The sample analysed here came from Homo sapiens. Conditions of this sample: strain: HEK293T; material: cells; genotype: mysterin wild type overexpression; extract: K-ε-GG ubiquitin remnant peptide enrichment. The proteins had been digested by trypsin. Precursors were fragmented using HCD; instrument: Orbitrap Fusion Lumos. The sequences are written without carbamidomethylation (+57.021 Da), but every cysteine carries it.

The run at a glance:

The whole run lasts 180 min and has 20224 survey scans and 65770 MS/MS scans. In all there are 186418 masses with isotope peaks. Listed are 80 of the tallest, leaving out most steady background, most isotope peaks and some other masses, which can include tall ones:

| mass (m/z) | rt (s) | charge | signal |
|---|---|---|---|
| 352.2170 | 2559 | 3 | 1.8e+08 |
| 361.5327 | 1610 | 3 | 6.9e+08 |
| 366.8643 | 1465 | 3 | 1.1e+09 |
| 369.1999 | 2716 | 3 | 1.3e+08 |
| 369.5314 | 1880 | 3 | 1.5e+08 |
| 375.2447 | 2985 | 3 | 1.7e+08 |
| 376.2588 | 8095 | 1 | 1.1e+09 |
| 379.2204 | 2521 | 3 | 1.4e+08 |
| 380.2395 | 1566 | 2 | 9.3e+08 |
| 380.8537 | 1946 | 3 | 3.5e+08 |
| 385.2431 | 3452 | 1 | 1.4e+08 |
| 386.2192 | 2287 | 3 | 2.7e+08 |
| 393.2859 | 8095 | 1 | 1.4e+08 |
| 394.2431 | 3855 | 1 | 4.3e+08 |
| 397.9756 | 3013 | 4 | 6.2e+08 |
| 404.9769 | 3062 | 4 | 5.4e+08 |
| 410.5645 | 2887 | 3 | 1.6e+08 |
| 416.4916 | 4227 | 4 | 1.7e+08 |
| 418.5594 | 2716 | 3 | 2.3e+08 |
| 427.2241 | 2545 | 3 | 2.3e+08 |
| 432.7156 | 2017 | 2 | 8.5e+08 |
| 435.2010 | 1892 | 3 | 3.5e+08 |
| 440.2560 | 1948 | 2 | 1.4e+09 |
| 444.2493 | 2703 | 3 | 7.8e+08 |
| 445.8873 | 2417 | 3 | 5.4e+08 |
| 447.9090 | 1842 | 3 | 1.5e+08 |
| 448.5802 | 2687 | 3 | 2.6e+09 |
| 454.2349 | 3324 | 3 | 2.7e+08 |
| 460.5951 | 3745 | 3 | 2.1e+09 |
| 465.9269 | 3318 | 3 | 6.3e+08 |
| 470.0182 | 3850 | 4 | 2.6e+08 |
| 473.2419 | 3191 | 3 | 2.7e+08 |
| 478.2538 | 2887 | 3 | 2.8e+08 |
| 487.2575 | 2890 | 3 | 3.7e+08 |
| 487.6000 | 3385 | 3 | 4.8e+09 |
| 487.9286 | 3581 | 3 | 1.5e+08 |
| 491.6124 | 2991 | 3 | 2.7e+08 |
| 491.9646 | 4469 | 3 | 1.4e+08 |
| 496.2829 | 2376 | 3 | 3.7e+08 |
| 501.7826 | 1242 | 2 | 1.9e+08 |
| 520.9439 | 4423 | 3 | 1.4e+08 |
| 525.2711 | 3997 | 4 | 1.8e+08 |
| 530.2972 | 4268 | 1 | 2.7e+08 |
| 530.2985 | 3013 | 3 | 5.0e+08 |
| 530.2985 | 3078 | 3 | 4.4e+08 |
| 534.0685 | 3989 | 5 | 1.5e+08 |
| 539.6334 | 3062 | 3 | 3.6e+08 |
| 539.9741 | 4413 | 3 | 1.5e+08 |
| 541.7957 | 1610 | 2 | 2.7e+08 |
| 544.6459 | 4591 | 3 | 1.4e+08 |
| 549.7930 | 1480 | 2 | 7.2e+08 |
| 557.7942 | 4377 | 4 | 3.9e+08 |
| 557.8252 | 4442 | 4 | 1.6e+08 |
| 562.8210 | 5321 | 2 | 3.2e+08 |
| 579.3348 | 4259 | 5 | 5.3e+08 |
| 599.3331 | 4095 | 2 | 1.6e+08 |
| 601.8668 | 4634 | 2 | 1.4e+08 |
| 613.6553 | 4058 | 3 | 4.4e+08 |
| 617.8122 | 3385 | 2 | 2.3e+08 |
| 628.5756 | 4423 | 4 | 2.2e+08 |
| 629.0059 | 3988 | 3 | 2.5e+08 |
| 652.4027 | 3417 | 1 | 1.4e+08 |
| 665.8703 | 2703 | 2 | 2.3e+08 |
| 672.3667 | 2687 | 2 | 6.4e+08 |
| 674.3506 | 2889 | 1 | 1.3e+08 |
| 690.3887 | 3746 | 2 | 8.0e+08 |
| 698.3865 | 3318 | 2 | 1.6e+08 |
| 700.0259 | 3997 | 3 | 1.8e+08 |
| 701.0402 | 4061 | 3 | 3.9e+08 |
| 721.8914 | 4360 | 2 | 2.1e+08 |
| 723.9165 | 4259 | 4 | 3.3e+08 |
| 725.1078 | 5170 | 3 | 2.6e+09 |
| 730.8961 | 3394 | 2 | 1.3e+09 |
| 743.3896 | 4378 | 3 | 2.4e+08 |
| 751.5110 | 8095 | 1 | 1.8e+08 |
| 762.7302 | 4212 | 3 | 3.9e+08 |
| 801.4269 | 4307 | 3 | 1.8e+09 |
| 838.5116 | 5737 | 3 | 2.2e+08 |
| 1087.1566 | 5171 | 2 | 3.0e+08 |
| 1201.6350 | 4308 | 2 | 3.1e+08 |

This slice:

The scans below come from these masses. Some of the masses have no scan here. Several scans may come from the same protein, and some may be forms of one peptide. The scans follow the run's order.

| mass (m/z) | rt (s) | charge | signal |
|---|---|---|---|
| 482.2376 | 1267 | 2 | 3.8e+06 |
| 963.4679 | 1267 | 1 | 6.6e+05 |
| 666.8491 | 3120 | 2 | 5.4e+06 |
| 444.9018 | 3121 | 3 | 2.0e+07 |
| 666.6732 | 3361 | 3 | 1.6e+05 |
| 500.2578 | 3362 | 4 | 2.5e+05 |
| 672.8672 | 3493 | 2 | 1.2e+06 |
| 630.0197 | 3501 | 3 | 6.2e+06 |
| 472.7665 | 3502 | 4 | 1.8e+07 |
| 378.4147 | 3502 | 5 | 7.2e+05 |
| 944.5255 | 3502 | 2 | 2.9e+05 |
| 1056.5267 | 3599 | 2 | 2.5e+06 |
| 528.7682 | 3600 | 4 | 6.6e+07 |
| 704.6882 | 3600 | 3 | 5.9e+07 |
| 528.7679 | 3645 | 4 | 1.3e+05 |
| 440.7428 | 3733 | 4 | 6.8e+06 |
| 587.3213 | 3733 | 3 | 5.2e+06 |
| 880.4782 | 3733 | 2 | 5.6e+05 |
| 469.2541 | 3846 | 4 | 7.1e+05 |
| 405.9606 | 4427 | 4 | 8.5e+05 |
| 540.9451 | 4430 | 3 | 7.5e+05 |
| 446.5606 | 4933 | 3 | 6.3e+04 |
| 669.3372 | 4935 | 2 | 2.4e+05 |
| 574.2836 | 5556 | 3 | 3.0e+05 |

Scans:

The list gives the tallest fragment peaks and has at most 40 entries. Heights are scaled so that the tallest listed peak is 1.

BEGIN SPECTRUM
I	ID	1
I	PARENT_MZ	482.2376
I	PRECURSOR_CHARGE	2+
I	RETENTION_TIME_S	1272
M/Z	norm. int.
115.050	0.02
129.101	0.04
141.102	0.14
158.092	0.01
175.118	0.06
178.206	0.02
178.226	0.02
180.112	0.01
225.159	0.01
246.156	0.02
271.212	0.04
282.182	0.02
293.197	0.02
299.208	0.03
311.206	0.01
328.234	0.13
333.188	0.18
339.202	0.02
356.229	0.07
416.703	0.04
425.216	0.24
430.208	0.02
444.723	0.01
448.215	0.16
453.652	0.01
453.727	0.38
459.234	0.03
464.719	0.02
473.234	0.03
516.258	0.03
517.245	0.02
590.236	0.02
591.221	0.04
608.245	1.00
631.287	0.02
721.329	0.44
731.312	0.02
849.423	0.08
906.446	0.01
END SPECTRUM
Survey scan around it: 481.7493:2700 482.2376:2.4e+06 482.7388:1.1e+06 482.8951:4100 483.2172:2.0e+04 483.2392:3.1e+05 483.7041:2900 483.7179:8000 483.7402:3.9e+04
Fragment matches:
158.092	y(1)-17
175.118	y(1)
246.156	y(2)
328.234	a(2)
333.188	y(3)
339.202	b(2)-17
356.229	b(2)
430.208	y(4)-18
448.215	y(4)
473.234	precursor-18^2+
516.258	b(3)
590.236	y(5)-18
591.221	y(5)-17
608.245	y(5)
631.287	b(4)
721.329	y(6)
Candidate sequences:
* K(gg)LCDSAR (confidence 0.99)
From: E3 ubiquitin-protein ligase RNF213 (RNF213, Q63HN8)

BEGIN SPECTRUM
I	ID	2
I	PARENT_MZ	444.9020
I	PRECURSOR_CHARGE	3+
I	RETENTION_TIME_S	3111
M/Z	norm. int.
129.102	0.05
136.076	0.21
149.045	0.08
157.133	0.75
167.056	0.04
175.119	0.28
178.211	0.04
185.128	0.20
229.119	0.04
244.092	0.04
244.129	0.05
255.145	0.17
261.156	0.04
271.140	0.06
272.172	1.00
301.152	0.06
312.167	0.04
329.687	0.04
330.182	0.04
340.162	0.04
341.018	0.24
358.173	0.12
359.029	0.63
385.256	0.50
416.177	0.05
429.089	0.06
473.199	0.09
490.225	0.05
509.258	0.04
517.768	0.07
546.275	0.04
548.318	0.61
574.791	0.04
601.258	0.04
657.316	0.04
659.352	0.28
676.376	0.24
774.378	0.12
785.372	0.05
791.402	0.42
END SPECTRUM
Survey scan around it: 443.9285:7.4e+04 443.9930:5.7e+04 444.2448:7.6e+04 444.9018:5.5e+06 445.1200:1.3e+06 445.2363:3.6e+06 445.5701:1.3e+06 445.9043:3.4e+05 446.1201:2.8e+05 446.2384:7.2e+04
Fragment matches:
136.076	Imm-Y
157.133	a(2)
175.119	y(1)
185.128	b(2)
229.119	internal LD
244.092	internal DQ
255.145	y(2)-17
272.172	y(2)
330.182	y(5)-17^2+
358.173	internal DK(gg)
385.256	y(3)
473.199	internal DK(gg)D
548.318	y(4)
574.791	y(8)^2+
601.258	internal DK(gg)DQ
657.316	b(5)
659.352	y(5)-17
676.376	y(5)
774.378	y(6)-17
785.372	b(6)
791.402	y(6)
Candidate sequences:
* ALDK(gg)DQYLPR (confidence 0.99)
From: E3 ubiquitin-protein ligase RNF213 (RNF213, Q63HN8)

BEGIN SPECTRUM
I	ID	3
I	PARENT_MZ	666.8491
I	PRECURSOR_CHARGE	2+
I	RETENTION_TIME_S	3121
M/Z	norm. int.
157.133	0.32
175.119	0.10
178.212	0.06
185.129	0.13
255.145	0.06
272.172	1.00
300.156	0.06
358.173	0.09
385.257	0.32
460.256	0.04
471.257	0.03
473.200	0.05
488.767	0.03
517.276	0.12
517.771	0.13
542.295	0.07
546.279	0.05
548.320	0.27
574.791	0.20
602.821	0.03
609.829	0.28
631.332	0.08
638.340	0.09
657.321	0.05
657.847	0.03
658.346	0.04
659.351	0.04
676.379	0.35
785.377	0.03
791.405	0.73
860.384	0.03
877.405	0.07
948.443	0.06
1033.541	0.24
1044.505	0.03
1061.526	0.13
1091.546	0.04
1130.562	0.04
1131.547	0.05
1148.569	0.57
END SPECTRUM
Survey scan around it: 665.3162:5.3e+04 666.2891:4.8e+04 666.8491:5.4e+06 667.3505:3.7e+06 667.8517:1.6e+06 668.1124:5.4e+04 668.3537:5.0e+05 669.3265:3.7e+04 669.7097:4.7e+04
Same neutral mass as scan 2, in a different charge state and at about the same time. Shared peaks include scan 2's b(6), y(1), y(2), y(3), y(4), y(5), y(6) and y(8)^2+.
Fragment matches:
157.133	a(2)
175.119	y(1)
185.129	b(2)
255.145	y(2)-17
272.172	y(2)
300.156	b(3)
358.173	internal DK(gg)
385.257	y(3)
471.257	internal LDK(gg)
473.200	internal DK(gg)D
517.276	y(7)^2+
542.295	b(4)
548.320	y(4)
574.791	y(8)^2+
631.332	y(9)^2+
657.321	b(5)
657.847	precursor-18^2+
658.346	precursor-18^2+ M+1
659.351	y(5)-17
676.379	y(5)
785.377	b(6)
791.405	y(6)
948.443	b(7)
1033.541	y(7)
1044.505	b(8)-17
1061.526	b(8)
1130.562	y(8)-18
1131.547	y(8)-17
1148.569	y(8)
Candidate sequences:
* ALDK(gg)DQYLPR (confidence 0.99)
From: E3 ubiquitin-protein ligase RNF213 (RNF213, Q63HN8)

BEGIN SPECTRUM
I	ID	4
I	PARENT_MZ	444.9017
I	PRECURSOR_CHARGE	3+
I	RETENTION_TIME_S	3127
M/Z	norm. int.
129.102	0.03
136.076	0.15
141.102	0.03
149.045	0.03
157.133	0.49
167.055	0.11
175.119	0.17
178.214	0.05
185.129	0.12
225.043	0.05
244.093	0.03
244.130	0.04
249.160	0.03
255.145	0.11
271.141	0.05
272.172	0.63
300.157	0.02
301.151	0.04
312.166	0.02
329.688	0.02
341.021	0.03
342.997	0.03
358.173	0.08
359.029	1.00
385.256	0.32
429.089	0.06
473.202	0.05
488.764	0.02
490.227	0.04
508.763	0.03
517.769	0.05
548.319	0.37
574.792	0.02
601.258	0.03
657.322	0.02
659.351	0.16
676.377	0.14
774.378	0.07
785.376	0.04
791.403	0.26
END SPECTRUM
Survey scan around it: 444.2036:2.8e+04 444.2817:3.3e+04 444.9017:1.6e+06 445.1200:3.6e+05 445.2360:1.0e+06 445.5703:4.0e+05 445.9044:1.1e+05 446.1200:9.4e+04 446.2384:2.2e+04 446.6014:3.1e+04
The same neutral mass as scan 3, in a different charge state and at about the same time. Shared peaks include scan 3's b(6), y(1), y(2), y(3), y(4), y(5), y(6) and y(8)^2+.
Fragment matches:
136.076	Imm-Y
157.133	a(2)
175.119	y(1)
185.129	b(2)
244.093	internal DQ
255.145	y(2)-17
272.172	y(2)
300.157	b(3)
358.173	internal DK(gg)
385.256	y(3)
473.202	internal DK(gg)D
508.763	y(7)-17^2+
548.319	y(4)
574.792	y(8)^2+
601.258	internal DK(gg)DQ
657.322	b(5)
659.351	y(5)-17
676.377	y(5)
774.378	y(6)-17
785.376	b(6)
791.403	y(6)
Candidate sequences:
* ALDK(gg)DQYLPR (confidence 0.99)
From: E3 ubiquitin-protein ligase RNF213 (RNF213, Q63HN8)

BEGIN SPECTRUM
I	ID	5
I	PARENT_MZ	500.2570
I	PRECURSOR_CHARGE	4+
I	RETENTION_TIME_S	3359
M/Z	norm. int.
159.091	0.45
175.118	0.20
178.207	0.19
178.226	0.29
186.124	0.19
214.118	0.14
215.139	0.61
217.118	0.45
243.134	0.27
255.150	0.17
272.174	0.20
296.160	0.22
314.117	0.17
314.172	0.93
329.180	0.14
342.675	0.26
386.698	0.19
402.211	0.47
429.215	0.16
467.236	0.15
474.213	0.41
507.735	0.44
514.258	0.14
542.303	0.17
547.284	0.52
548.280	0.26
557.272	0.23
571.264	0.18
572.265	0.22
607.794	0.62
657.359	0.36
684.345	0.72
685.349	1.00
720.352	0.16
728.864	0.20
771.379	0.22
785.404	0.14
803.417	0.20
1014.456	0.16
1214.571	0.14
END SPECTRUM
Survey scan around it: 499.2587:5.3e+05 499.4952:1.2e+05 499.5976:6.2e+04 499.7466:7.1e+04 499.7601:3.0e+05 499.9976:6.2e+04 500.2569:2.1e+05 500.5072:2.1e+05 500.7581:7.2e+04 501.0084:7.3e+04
Fragment matches:
159.091	Imm-W
175.118	y(1)
329.180	a(3)
342.675	y(6)^2+
429.215	internal LEW
507.735	y(9)^2+
547.284	y(5)
557.272	y(10)^2+
607.794	y(11)^2+
684.345	y(6)
771.379	y(7)
1014.456	y(9)
1214.571	y(11)
Candidate sequences:
* NLEWLKTVNESHGSVER (confidence 0.90)
From: E3 ubiquitin-protein ligase RNF213 (RNF213, Q63HN8)

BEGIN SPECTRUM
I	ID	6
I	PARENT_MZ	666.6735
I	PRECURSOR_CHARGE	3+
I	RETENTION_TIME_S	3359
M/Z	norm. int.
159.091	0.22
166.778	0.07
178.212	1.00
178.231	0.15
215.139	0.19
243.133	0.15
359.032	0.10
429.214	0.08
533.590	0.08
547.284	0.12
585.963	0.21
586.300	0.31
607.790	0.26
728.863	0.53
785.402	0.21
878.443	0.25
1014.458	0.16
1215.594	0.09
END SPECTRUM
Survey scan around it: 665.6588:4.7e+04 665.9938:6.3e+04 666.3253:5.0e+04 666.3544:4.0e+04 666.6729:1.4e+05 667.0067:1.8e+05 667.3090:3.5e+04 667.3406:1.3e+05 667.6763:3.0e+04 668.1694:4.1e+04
The same neutral mass as scan 5, at another charge and at about the same time. A modification may sit on another residue here, which would move the fragments between the two sites. The peaks in common include scan 5's y(5), y(9) and y(11)^2+.
Fragment matches:
159.091	Imm-W
215.139	a(2)
243.133	b(2)
429.214	b(3)
547.284	y(5)
585.963	y(14)^3+
586.300	y(14)^3+ M+1
607.790	y(11)^2+
728.863	y(12)^2+
785.402	y(13)^2+
878.443	y(14)^2+
1014.458	y(9)
Candidate sequences:
* LEWLK(gg)TVNESHGSVER (confidence 0.90)
From: E3 ubiquitin-protein ligase RNF213 (RNF213, Q63HN8)

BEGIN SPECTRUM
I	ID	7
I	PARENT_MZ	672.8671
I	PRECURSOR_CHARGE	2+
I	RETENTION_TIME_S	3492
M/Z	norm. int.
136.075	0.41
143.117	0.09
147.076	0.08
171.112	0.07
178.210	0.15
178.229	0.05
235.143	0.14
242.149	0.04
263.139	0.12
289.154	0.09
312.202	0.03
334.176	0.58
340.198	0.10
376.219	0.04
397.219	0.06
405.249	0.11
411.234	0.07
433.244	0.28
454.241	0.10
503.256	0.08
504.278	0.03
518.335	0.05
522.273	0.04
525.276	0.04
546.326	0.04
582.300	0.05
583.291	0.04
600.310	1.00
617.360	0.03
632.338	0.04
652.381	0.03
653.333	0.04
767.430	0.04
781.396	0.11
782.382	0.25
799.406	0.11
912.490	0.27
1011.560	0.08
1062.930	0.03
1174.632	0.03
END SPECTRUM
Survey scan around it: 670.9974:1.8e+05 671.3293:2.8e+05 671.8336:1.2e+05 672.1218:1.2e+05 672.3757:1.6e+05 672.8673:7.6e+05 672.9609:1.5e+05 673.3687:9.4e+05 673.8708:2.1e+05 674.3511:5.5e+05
Fragment matches:
136.075	Imm-Y
143.117	a(2)
147.076	y(1)
171.112	b(2)
235.143	internal YV-28
242.149	internal IQ
263.139	internal YV
312.202	internal PK(gg)-28
334.176	b(3)
340.198	internal PK(gg)
397.219	internal PK(gg)G
405.249	a(4)
411.234	internal APK(gg)
433.244	b(4)
454.241	internal PK(gg)GG
503.256	y(4)
504.278	internal YVIQ
518.335	a(5)
546.326	b(5)
600.310	y(5)
782.382	y(7)-17
799.406	y(7)
912.490	y(8)
1011.560	y(9)
1174.632	y(10)
Candidate sequences:
* GIYVIQAPK(gg)GGQ (confidence 0.99)
From: E3 ubiquitin-protein ligase RNF213 (RNF213, Q63HN8)

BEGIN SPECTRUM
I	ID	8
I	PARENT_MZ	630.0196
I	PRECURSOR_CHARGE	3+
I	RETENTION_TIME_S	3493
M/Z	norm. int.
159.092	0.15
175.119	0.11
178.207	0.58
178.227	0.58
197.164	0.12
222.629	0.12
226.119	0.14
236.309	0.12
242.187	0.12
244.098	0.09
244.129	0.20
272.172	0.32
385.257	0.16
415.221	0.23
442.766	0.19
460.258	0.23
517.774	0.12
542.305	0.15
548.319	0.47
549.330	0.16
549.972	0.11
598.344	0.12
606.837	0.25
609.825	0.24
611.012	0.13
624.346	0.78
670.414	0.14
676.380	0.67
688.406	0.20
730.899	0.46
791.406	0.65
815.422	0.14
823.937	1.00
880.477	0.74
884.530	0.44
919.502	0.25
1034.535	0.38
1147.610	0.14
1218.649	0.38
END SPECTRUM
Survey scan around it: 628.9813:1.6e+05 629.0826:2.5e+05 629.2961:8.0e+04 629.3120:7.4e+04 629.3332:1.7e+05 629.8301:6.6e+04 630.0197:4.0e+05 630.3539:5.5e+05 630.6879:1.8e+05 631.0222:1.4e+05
Against scan 2, the neutral mass is about 555.35 Da heavier. Recurring here: scan 2's y(1), y(2), y(3), y(4), y(5) and y(6).
Fragment matches:
159.092	Imm-W
175.119	y(1)
242.187	b(2)
244.129	internal DK
272.172	y(2)
385.257	y(3)
460.258	y(7)^2+
517.774	y(8)^2+
548.319	y(4)
549.330	b(8)^2+
606.837	b(9)^2+
609.825	y(10)^2+
624.346	precursor-17^3+
670.414	b(4)
676.380	y(5)
730.899	y(11)^2+
791.406	y(6)
815.422	y(12)-17^2+
823.937	y(12)^2+
880.477	y(13)^2+
919.502	y(7)
1034.535	y(8)
1147.610	y(9)
1218.649	y(10)
Candidate sequences:
* KLWK(gg)ALDKDQYLPR (confidence 0.99)
From: E3 ubiquitin-protein ligase RNF213 (RNF213, Q63HN8)

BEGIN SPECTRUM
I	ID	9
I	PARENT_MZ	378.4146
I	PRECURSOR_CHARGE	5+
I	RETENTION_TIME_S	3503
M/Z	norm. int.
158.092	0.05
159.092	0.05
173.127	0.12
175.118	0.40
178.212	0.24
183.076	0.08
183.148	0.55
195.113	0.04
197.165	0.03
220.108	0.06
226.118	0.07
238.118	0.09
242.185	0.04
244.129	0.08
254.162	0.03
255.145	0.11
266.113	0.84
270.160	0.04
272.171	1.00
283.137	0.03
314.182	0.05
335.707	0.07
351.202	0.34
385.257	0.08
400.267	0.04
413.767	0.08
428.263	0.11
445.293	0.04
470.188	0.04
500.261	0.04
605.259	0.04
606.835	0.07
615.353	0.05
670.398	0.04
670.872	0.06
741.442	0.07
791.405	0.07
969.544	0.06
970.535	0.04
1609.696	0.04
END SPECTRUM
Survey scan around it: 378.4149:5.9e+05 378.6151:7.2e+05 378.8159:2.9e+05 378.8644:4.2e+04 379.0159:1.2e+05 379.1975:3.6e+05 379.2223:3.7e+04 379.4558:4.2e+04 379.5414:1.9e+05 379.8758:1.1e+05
The same neutral mass as scan 8, in a different charge state and at about the same time. Recurring here: scan 8's b(2), b(4), b(9)^2+, y(1), y(2), y(3) and y(6).
Fragment matches:
158.092	y(1)-17
159.092	Imm-W
175.118	y(1)
242.185	b(2)
244.129	internal DK
254.162	y(2)-18
255.145	y(2)-17
272.171	y(2)
314.182	internal K(gg)A
335.707	b(4)^2+
385.257	y(3)
400.267	a(3)
428.263	b(3)
500.261	internal WK(gg)A
606.835	b(9)^2+
670.398	b(4)
670.872	b(10)^2+
741.442	b(5)
791.405	y(6)
969.544	b(7)
Candidate sequences:
* KLWK(gg)ALDKDQYLPR (confidence 0.98)
From: E3 ubiquitin-protein ligase RNF213 (RNF213, Q63HN8)

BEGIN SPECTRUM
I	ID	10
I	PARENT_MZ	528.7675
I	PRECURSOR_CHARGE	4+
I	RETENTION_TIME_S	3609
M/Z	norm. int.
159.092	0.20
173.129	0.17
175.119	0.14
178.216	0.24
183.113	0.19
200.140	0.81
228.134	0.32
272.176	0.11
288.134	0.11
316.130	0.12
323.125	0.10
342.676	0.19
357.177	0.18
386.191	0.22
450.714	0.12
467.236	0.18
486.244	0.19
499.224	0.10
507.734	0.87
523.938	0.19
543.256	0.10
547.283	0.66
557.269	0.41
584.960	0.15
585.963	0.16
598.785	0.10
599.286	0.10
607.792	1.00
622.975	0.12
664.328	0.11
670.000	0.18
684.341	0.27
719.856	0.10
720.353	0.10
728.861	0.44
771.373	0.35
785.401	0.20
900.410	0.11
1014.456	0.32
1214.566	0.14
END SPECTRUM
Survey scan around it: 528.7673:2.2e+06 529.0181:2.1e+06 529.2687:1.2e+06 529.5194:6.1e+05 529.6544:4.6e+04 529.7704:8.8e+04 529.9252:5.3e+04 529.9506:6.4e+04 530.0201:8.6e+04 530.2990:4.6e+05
Against scan 5, this peptide measures about 114.04 Da heavier. Recurring here: scan 5's y(6), y(6)^2+, y(7), y(9), y(9)^2+, y(10)^2+, y(11) and y(11)^2+.
Fragment matches:
159.092	Imm-W
175.119	y(1)
200.140	a(2)
228.134	b(2)
288.134	internal EW-28
316.130	internal EW
342.676	y(6)^2+
357.177	b(3)
386.191	y(7)^2+
450.714	y(8)^2+
486.244	y(12)^3+
499.224	y(9)-17^2+
507.734	y(9)^2+
523.938	y(13)^3+
543.256	b(4)
547.283	y(5)
557.269	y(10)^2+
585.963	y(14)^3+
598.785	y(11)-18^2+
599.286	y(11)-18^2+ M+1
607.792	y(11)^2+
684.341	y(6)
719.856	y(12)-18^2+
720.353	y(12)-17^2+
728.861	y(12)^2+
771.373	y(7)
785.401	y(13)^2+
900.410	y(8)
1014.456	y(9)
1214.566	y(11)
Candidate sequences:
* NLEWLK(gg)TVNESHGSVER (confidence 0.99)
From: E3 ubiquitin-protein ligase RNF213 (RNF213, Q63HN8)

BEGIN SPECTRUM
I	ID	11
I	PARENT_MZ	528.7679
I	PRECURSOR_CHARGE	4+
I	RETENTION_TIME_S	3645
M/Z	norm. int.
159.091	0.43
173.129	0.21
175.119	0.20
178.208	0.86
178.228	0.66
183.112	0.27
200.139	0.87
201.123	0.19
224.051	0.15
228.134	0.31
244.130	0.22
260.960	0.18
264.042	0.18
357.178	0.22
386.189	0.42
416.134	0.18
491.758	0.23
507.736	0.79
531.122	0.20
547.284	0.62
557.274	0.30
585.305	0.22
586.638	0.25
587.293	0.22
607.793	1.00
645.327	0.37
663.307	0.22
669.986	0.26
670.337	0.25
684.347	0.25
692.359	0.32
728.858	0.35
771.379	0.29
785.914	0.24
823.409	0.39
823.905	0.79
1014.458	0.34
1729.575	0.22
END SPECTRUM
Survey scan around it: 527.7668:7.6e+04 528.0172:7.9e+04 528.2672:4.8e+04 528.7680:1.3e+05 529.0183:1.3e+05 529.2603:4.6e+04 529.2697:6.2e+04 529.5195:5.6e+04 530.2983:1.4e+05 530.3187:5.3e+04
Same precursor as scan 10. Recurring here: that scan's y(6), y(7), y(7)^2+, y(9), y(9)^2+, y(10)^2+, y(11)^2+ and y(12)^2+.
Fragment matches:
159.091	Imm-W
173.129	internal TV-28
175.119	y(1)
183.112	internal TV-18
200.139	a(2)
201.123	internal TV
228.134	b(2)
244.130	internal GSV
357.178	b(3)
386.189	y(7)^2+
491.758	b(7)-17^2+
507.736	y(9)^2+
547.284	y(5)
557.274	y(10)^2+
607.793	y(11)^2+
684.347	y(6)
728.858	y(12)^2+
771.379	y(7)
1014.458	y(9)
Candidate sequences:
* NLEWLK(gg)TVNESHGSVER (confidence 0.99)
From: E3 ubiquitin-protein ligase RNF213 (RNF213, Q63HN8)

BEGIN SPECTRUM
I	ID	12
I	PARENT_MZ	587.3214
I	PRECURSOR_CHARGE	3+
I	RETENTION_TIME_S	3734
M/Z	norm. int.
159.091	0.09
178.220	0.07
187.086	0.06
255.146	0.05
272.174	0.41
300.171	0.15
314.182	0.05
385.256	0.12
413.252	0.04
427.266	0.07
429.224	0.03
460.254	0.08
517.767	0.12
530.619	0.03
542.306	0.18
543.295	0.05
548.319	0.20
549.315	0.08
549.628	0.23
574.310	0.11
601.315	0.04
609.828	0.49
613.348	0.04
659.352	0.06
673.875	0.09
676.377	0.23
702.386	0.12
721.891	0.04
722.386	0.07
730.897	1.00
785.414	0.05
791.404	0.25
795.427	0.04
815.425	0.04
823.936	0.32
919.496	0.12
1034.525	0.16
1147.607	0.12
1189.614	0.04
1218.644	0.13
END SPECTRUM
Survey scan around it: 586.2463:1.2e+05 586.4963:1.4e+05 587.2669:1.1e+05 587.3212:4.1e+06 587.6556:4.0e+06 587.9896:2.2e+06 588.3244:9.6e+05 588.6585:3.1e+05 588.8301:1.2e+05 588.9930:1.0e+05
Relative to scan 9, the neutral mass is about 128.09 Da lighter. Recurring here: scan 9's y(2), y(3) and y(6). Shifted by that mass: scan 9's b(3) to 300.171 (b(2) here), b(4) to 542.306 (b(3) here), b(5) to 613.348 (b(4) here).
Fragment matches:
159.091	Imm-W
255.146	y(2)-17
272.174	y(2)
300.171	b(2)
314.182	internal K(gg)A
385.256	y(3)
427.266	internal K(gg)AL
429.224	internal WK(gg)
460.254	y(7)^2+
517.767	y(8)^2+
542.306	b(3)
548.319	y(4)
549.628	y(12)^3+
574.310	y(9)^2+
601.315	y(10)-17^2+
609.828	y(10)^2+
613.348	b(4)
659.352	y(5)-17
676.377	y(5)
721.891	y(11)-18^2+
722.386	y(11)-17^2+
730.897	y(11)^2+
791.404	y(6)
815.425	y(12)-17^2+
823.936	y(12)^2+
919.496	y(7)
1034.525	y(8)
1147.607	y(9)
1218.644	y(10)
Candidate sequences:
* LWK(gg)ALDKDQYLPR (confidence 0.99)
From: E3 ubiquitin-protein ligase RNF213 (RNF213, Q63HN8)

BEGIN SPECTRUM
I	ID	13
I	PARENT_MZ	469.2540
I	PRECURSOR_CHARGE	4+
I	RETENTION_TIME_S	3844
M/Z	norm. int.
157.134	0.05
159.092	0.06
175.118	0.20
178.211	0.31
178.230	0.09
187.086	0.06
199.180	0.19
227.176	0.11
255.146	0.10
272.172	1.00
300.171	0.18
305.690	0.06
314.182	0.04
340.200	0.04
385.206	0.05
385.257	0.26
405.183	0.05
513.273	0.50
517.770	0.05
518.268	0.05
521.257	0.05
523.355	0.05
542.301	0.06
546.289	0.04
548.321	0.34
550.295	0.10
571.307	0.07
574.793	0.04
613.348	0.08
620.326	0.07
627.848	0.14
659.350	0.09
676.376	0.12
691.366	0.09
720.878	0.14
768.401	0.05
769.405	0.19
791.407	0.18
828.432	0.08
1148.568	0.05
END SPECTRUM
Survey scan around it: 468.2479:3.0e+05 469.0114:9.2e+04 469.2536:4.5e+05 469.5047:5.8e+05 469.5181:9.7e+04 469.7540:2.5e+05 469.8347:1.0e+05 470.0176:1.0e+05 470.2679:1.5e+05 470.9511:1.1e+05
Relative to scan 12, the neutral mass is about 114.04 Da heavier. Shared peaks include scan 12's b(2), b(4), y(2), y(3), y(4), y(5) and y(6). Moved by the same mass, divided by the ion's charge: scan 12's y(8) to 1148.568, y(8)^2+ to 574.793.
Fragment matches:
159.092	Imm-W
175.118	y(1)
255.146	y(2)-17
272.172	y(2)
300.171	b(2)
314.182	internal K(gg)A
385.257	y(3)
548.321	y(4)
574.793	y(8)^2+
613.348	b(4)
659.350	y(5)-17
676.376	y(5)
791.407	y(6)
1148.568	y(8)
Candidate sequences:
* LWK(gg)ALDK(gg)DQYLPR (confidence 0.90)
From: E3 ubiquitin-protein ligase RNF213 (RNF213, Q63HN8)

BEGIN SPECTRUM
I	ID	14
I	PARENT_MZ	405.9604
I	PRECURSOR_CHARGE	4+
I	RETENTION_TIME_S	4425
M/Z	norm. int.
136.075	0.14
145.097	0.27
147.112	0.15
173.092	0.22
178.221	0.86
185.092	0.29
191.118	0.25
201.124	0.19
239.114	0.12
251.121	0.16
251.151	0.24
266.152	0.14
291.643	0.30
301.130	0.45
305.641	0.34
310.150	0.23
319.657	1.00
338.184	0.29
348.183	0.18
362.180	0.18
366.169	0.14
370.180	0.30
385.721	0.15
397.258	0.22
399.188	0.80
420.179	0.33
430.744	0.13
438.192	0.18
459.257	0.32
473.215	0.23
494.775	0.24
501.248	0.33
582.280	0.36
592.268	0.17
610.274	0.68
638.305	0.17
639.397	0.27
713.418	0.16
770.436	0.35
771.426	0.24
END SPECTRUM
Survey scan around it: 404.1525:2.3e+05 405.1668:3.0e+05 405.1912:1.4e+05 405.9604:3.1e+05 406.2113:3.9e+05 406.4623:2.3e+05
Fragment matches:
147.112	y(1)
185.092	b(2)
266.152	b(3)-18
385.721	y(5)^2+
397.258	y(3)
399.188	b(4)
459.257	y(6)^2+
494.775	y(7)^2+
639.397	y(4)
770.436	y(5)
Candidate sequences:
* PSVDFSAFMK(gg)HLK (confidence 0.99)
From: E3 ubiquitin-protein ligase RNF213 (RNF213, Q63HN8)

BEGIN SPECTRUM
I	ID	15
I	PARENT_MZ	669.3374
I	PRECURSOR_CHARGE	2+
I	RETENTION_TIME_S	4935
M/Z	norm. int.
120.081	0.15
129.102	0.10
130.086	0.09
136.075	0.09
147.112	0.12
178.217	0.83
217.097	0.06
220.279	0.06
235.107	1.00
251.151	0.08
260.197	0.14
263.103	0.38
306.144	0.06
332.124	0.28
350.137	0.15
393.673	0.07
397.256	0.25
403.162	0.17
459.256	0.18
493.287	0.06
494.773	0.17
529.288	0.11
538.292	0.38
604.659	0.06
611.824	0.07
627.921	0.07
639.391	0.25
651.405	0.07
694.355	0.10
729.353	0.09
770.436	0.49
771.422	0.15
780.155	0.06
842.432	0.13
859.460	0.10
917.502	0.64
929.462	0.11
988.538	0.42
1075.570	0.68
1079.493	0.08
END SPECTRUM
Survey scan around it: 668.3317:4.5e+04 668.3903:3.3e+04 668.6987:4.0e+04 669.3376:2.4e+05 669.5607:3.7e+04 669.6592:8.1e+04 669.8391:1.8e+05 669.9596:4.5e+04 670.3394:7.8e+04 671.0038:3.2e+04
Against scan 14, the neutral mass is about 283.15 Da lighter. The peaks in common include scan 14's y(1), y(3), y(4), y(5), y(6)^2+ and y(7)^2+.
Fragment matches:
120.081	Imm-F
129.102	y(1)-18
130.086	y(1)-17
147.112	y(1)
235.107	a(2)
251.151	internal HL
260.197	y(2)
263.103	b(2)
306.144	internal FSA
332.124	b(3)-18
350.137	b(3)
397.256	y(3)
403.162	b(4)-18
459.256	y(6)^2+
493.287	internal K(gg)HL
494.773	y(7)^2+
529.288	y(8)-18^2+
538.292	y(8)^2+
611.824	y(9)^2+
639.391	y(4)
770.436	y(5)
917.502	y(6)
988.538	y(7)
1075.570	y(8)
Candidate sequences:
* DFSAFMK(gg)HLK (confidence 0.99)
From: E3 ubiquitin-protein ligase RNF213 (RNF213, Q63HN8)

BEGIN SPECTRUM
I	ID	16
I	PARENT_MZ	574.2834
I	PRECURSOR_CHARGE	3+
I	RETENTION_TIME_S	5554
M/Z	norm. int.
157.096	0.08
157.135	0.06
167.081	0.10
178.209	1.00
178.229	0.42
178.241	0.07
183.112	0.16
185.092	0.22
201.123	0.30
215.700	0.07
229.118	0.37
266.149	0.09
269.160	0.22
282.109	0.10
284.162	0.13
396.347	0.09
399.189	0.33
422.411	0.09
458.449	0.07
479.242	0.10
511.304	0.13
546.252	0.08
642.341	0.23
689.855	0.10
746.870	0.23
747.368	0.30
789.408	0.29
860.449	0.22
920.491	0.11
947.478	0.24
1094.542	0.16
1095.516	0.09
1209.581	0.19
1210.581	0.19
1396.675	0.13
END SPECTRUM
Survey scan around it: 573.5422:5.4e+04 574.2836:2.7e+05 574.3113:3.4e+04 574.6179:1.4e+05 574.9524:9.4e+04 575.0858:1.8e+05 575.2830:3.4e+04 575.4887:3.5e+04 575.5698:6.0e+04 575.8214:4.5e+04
Fragment matches:
201.123	a(2)
229.118	b(2)
266.149	internal PSV-18
269.160	y(2)
284.162	internal PSV
399.189	internal DPSV
511.304	y(3)
642.341	y(4)
746.870	y(12)^2+
747.368	y(12)^2+ M+1
789.408	y(5)
860.449	y(6)
947.478	y(7)
1094.542	y(8)
1209.581	y(9)
1210.581	y(9) M+1
Candidate sequences:
* LDPSVDFSAFMK(gg)HL (confidence 0.99)
From: E3 ubiquitin-protein ligase RNF213 (RNF213, Q63HN8)

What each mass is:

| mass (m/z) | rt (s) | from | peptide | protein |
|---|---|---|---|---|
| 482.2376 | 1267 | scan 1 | K(gg)LCDSAR | RNF213 |
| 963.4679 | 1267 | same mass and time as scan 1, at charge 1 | K(gg)LCDSAR | RNF213 |
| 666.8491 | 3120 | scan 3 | ALDK(gg)DQYLPR | RNF213 |
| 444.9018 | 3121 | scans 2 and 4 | ALDK(gg)DQYLPR | RNF213 |
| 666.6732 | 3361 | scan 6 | LEWLK(gg)TVNESHGSVER | RNF213 |
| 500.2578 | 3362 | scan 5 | NLEWLKTVNESHGSVER | RNF213 |
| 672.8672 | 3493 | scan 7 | GIYVIQAPK(gg)GGQ | RNF213 |
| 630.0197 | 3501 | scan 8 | KLWK(gg)ALDKDQYLPR | RNF213 |
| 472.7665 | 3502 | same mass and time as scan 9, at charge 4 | KLWK(gg)ALDKDQYLPR | RNF213 |
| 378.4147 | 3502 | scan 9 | KLWK(gg)ALDKDQYLPR | RNF213 |
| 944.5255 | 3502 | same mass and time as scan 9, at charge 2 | KLWK(gg)ALDKDQYLPR | RNF213 |
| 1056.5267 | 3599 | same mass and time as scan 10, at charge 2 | NLEWLK(gg)TVNESHGSVER | RNF213 |
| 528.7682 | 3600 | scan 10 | NLEWLK(gg)TVNESHGSVER | RNF213 |
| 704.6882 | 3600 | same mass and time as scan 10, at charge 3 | NLEWLK(gg)TVNESHGSVER | RNF213 |
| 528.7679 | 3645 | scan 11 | NLEWLK(gg)TVNESHGSVER | RNF213 |
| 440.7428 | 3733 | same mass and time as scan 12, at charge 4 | LWK(gg)ALDKDQYLPR | RNF213 |
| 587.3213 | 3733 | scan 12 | LWK(gg)ALDKDQYLPR | RNF213 |
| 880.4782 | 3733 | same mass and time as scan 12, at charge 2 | LWK(gg)ALDKDQYLPR | RNF213 |
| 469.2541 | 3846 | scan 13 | LWK(gg)ALDK(gg)DQYLPR | RNF213 |
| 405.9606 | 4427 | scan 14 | PSVDFSAFMK(gg)HLK | RNF213 |
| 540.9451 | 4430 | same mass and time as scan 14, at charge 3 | PSVDFSAFMK(gg)HLK | RNF213 |
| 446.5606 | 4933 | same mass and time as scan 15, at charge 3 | DFSAFMK(gg)HLK | RNF213 |
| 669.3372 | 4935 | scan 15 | DFSAFMK(gg)HLK | RNF213 |
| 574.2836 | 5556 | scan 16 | LDPSVDFSAFMK(gg)HL | RNF213 |

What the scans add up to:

- Scans 1, 2, 3, 4, 5, 6, 7, 8, 9, 10, 11, 12, 13, 14, 15 and 16: 10 peptides of E3 ubiquitin-protein ligase RNF213 (RNF213, Q63HN8). These scans cover residues 1479-1531 and 1544-1555 of its 5207 residues.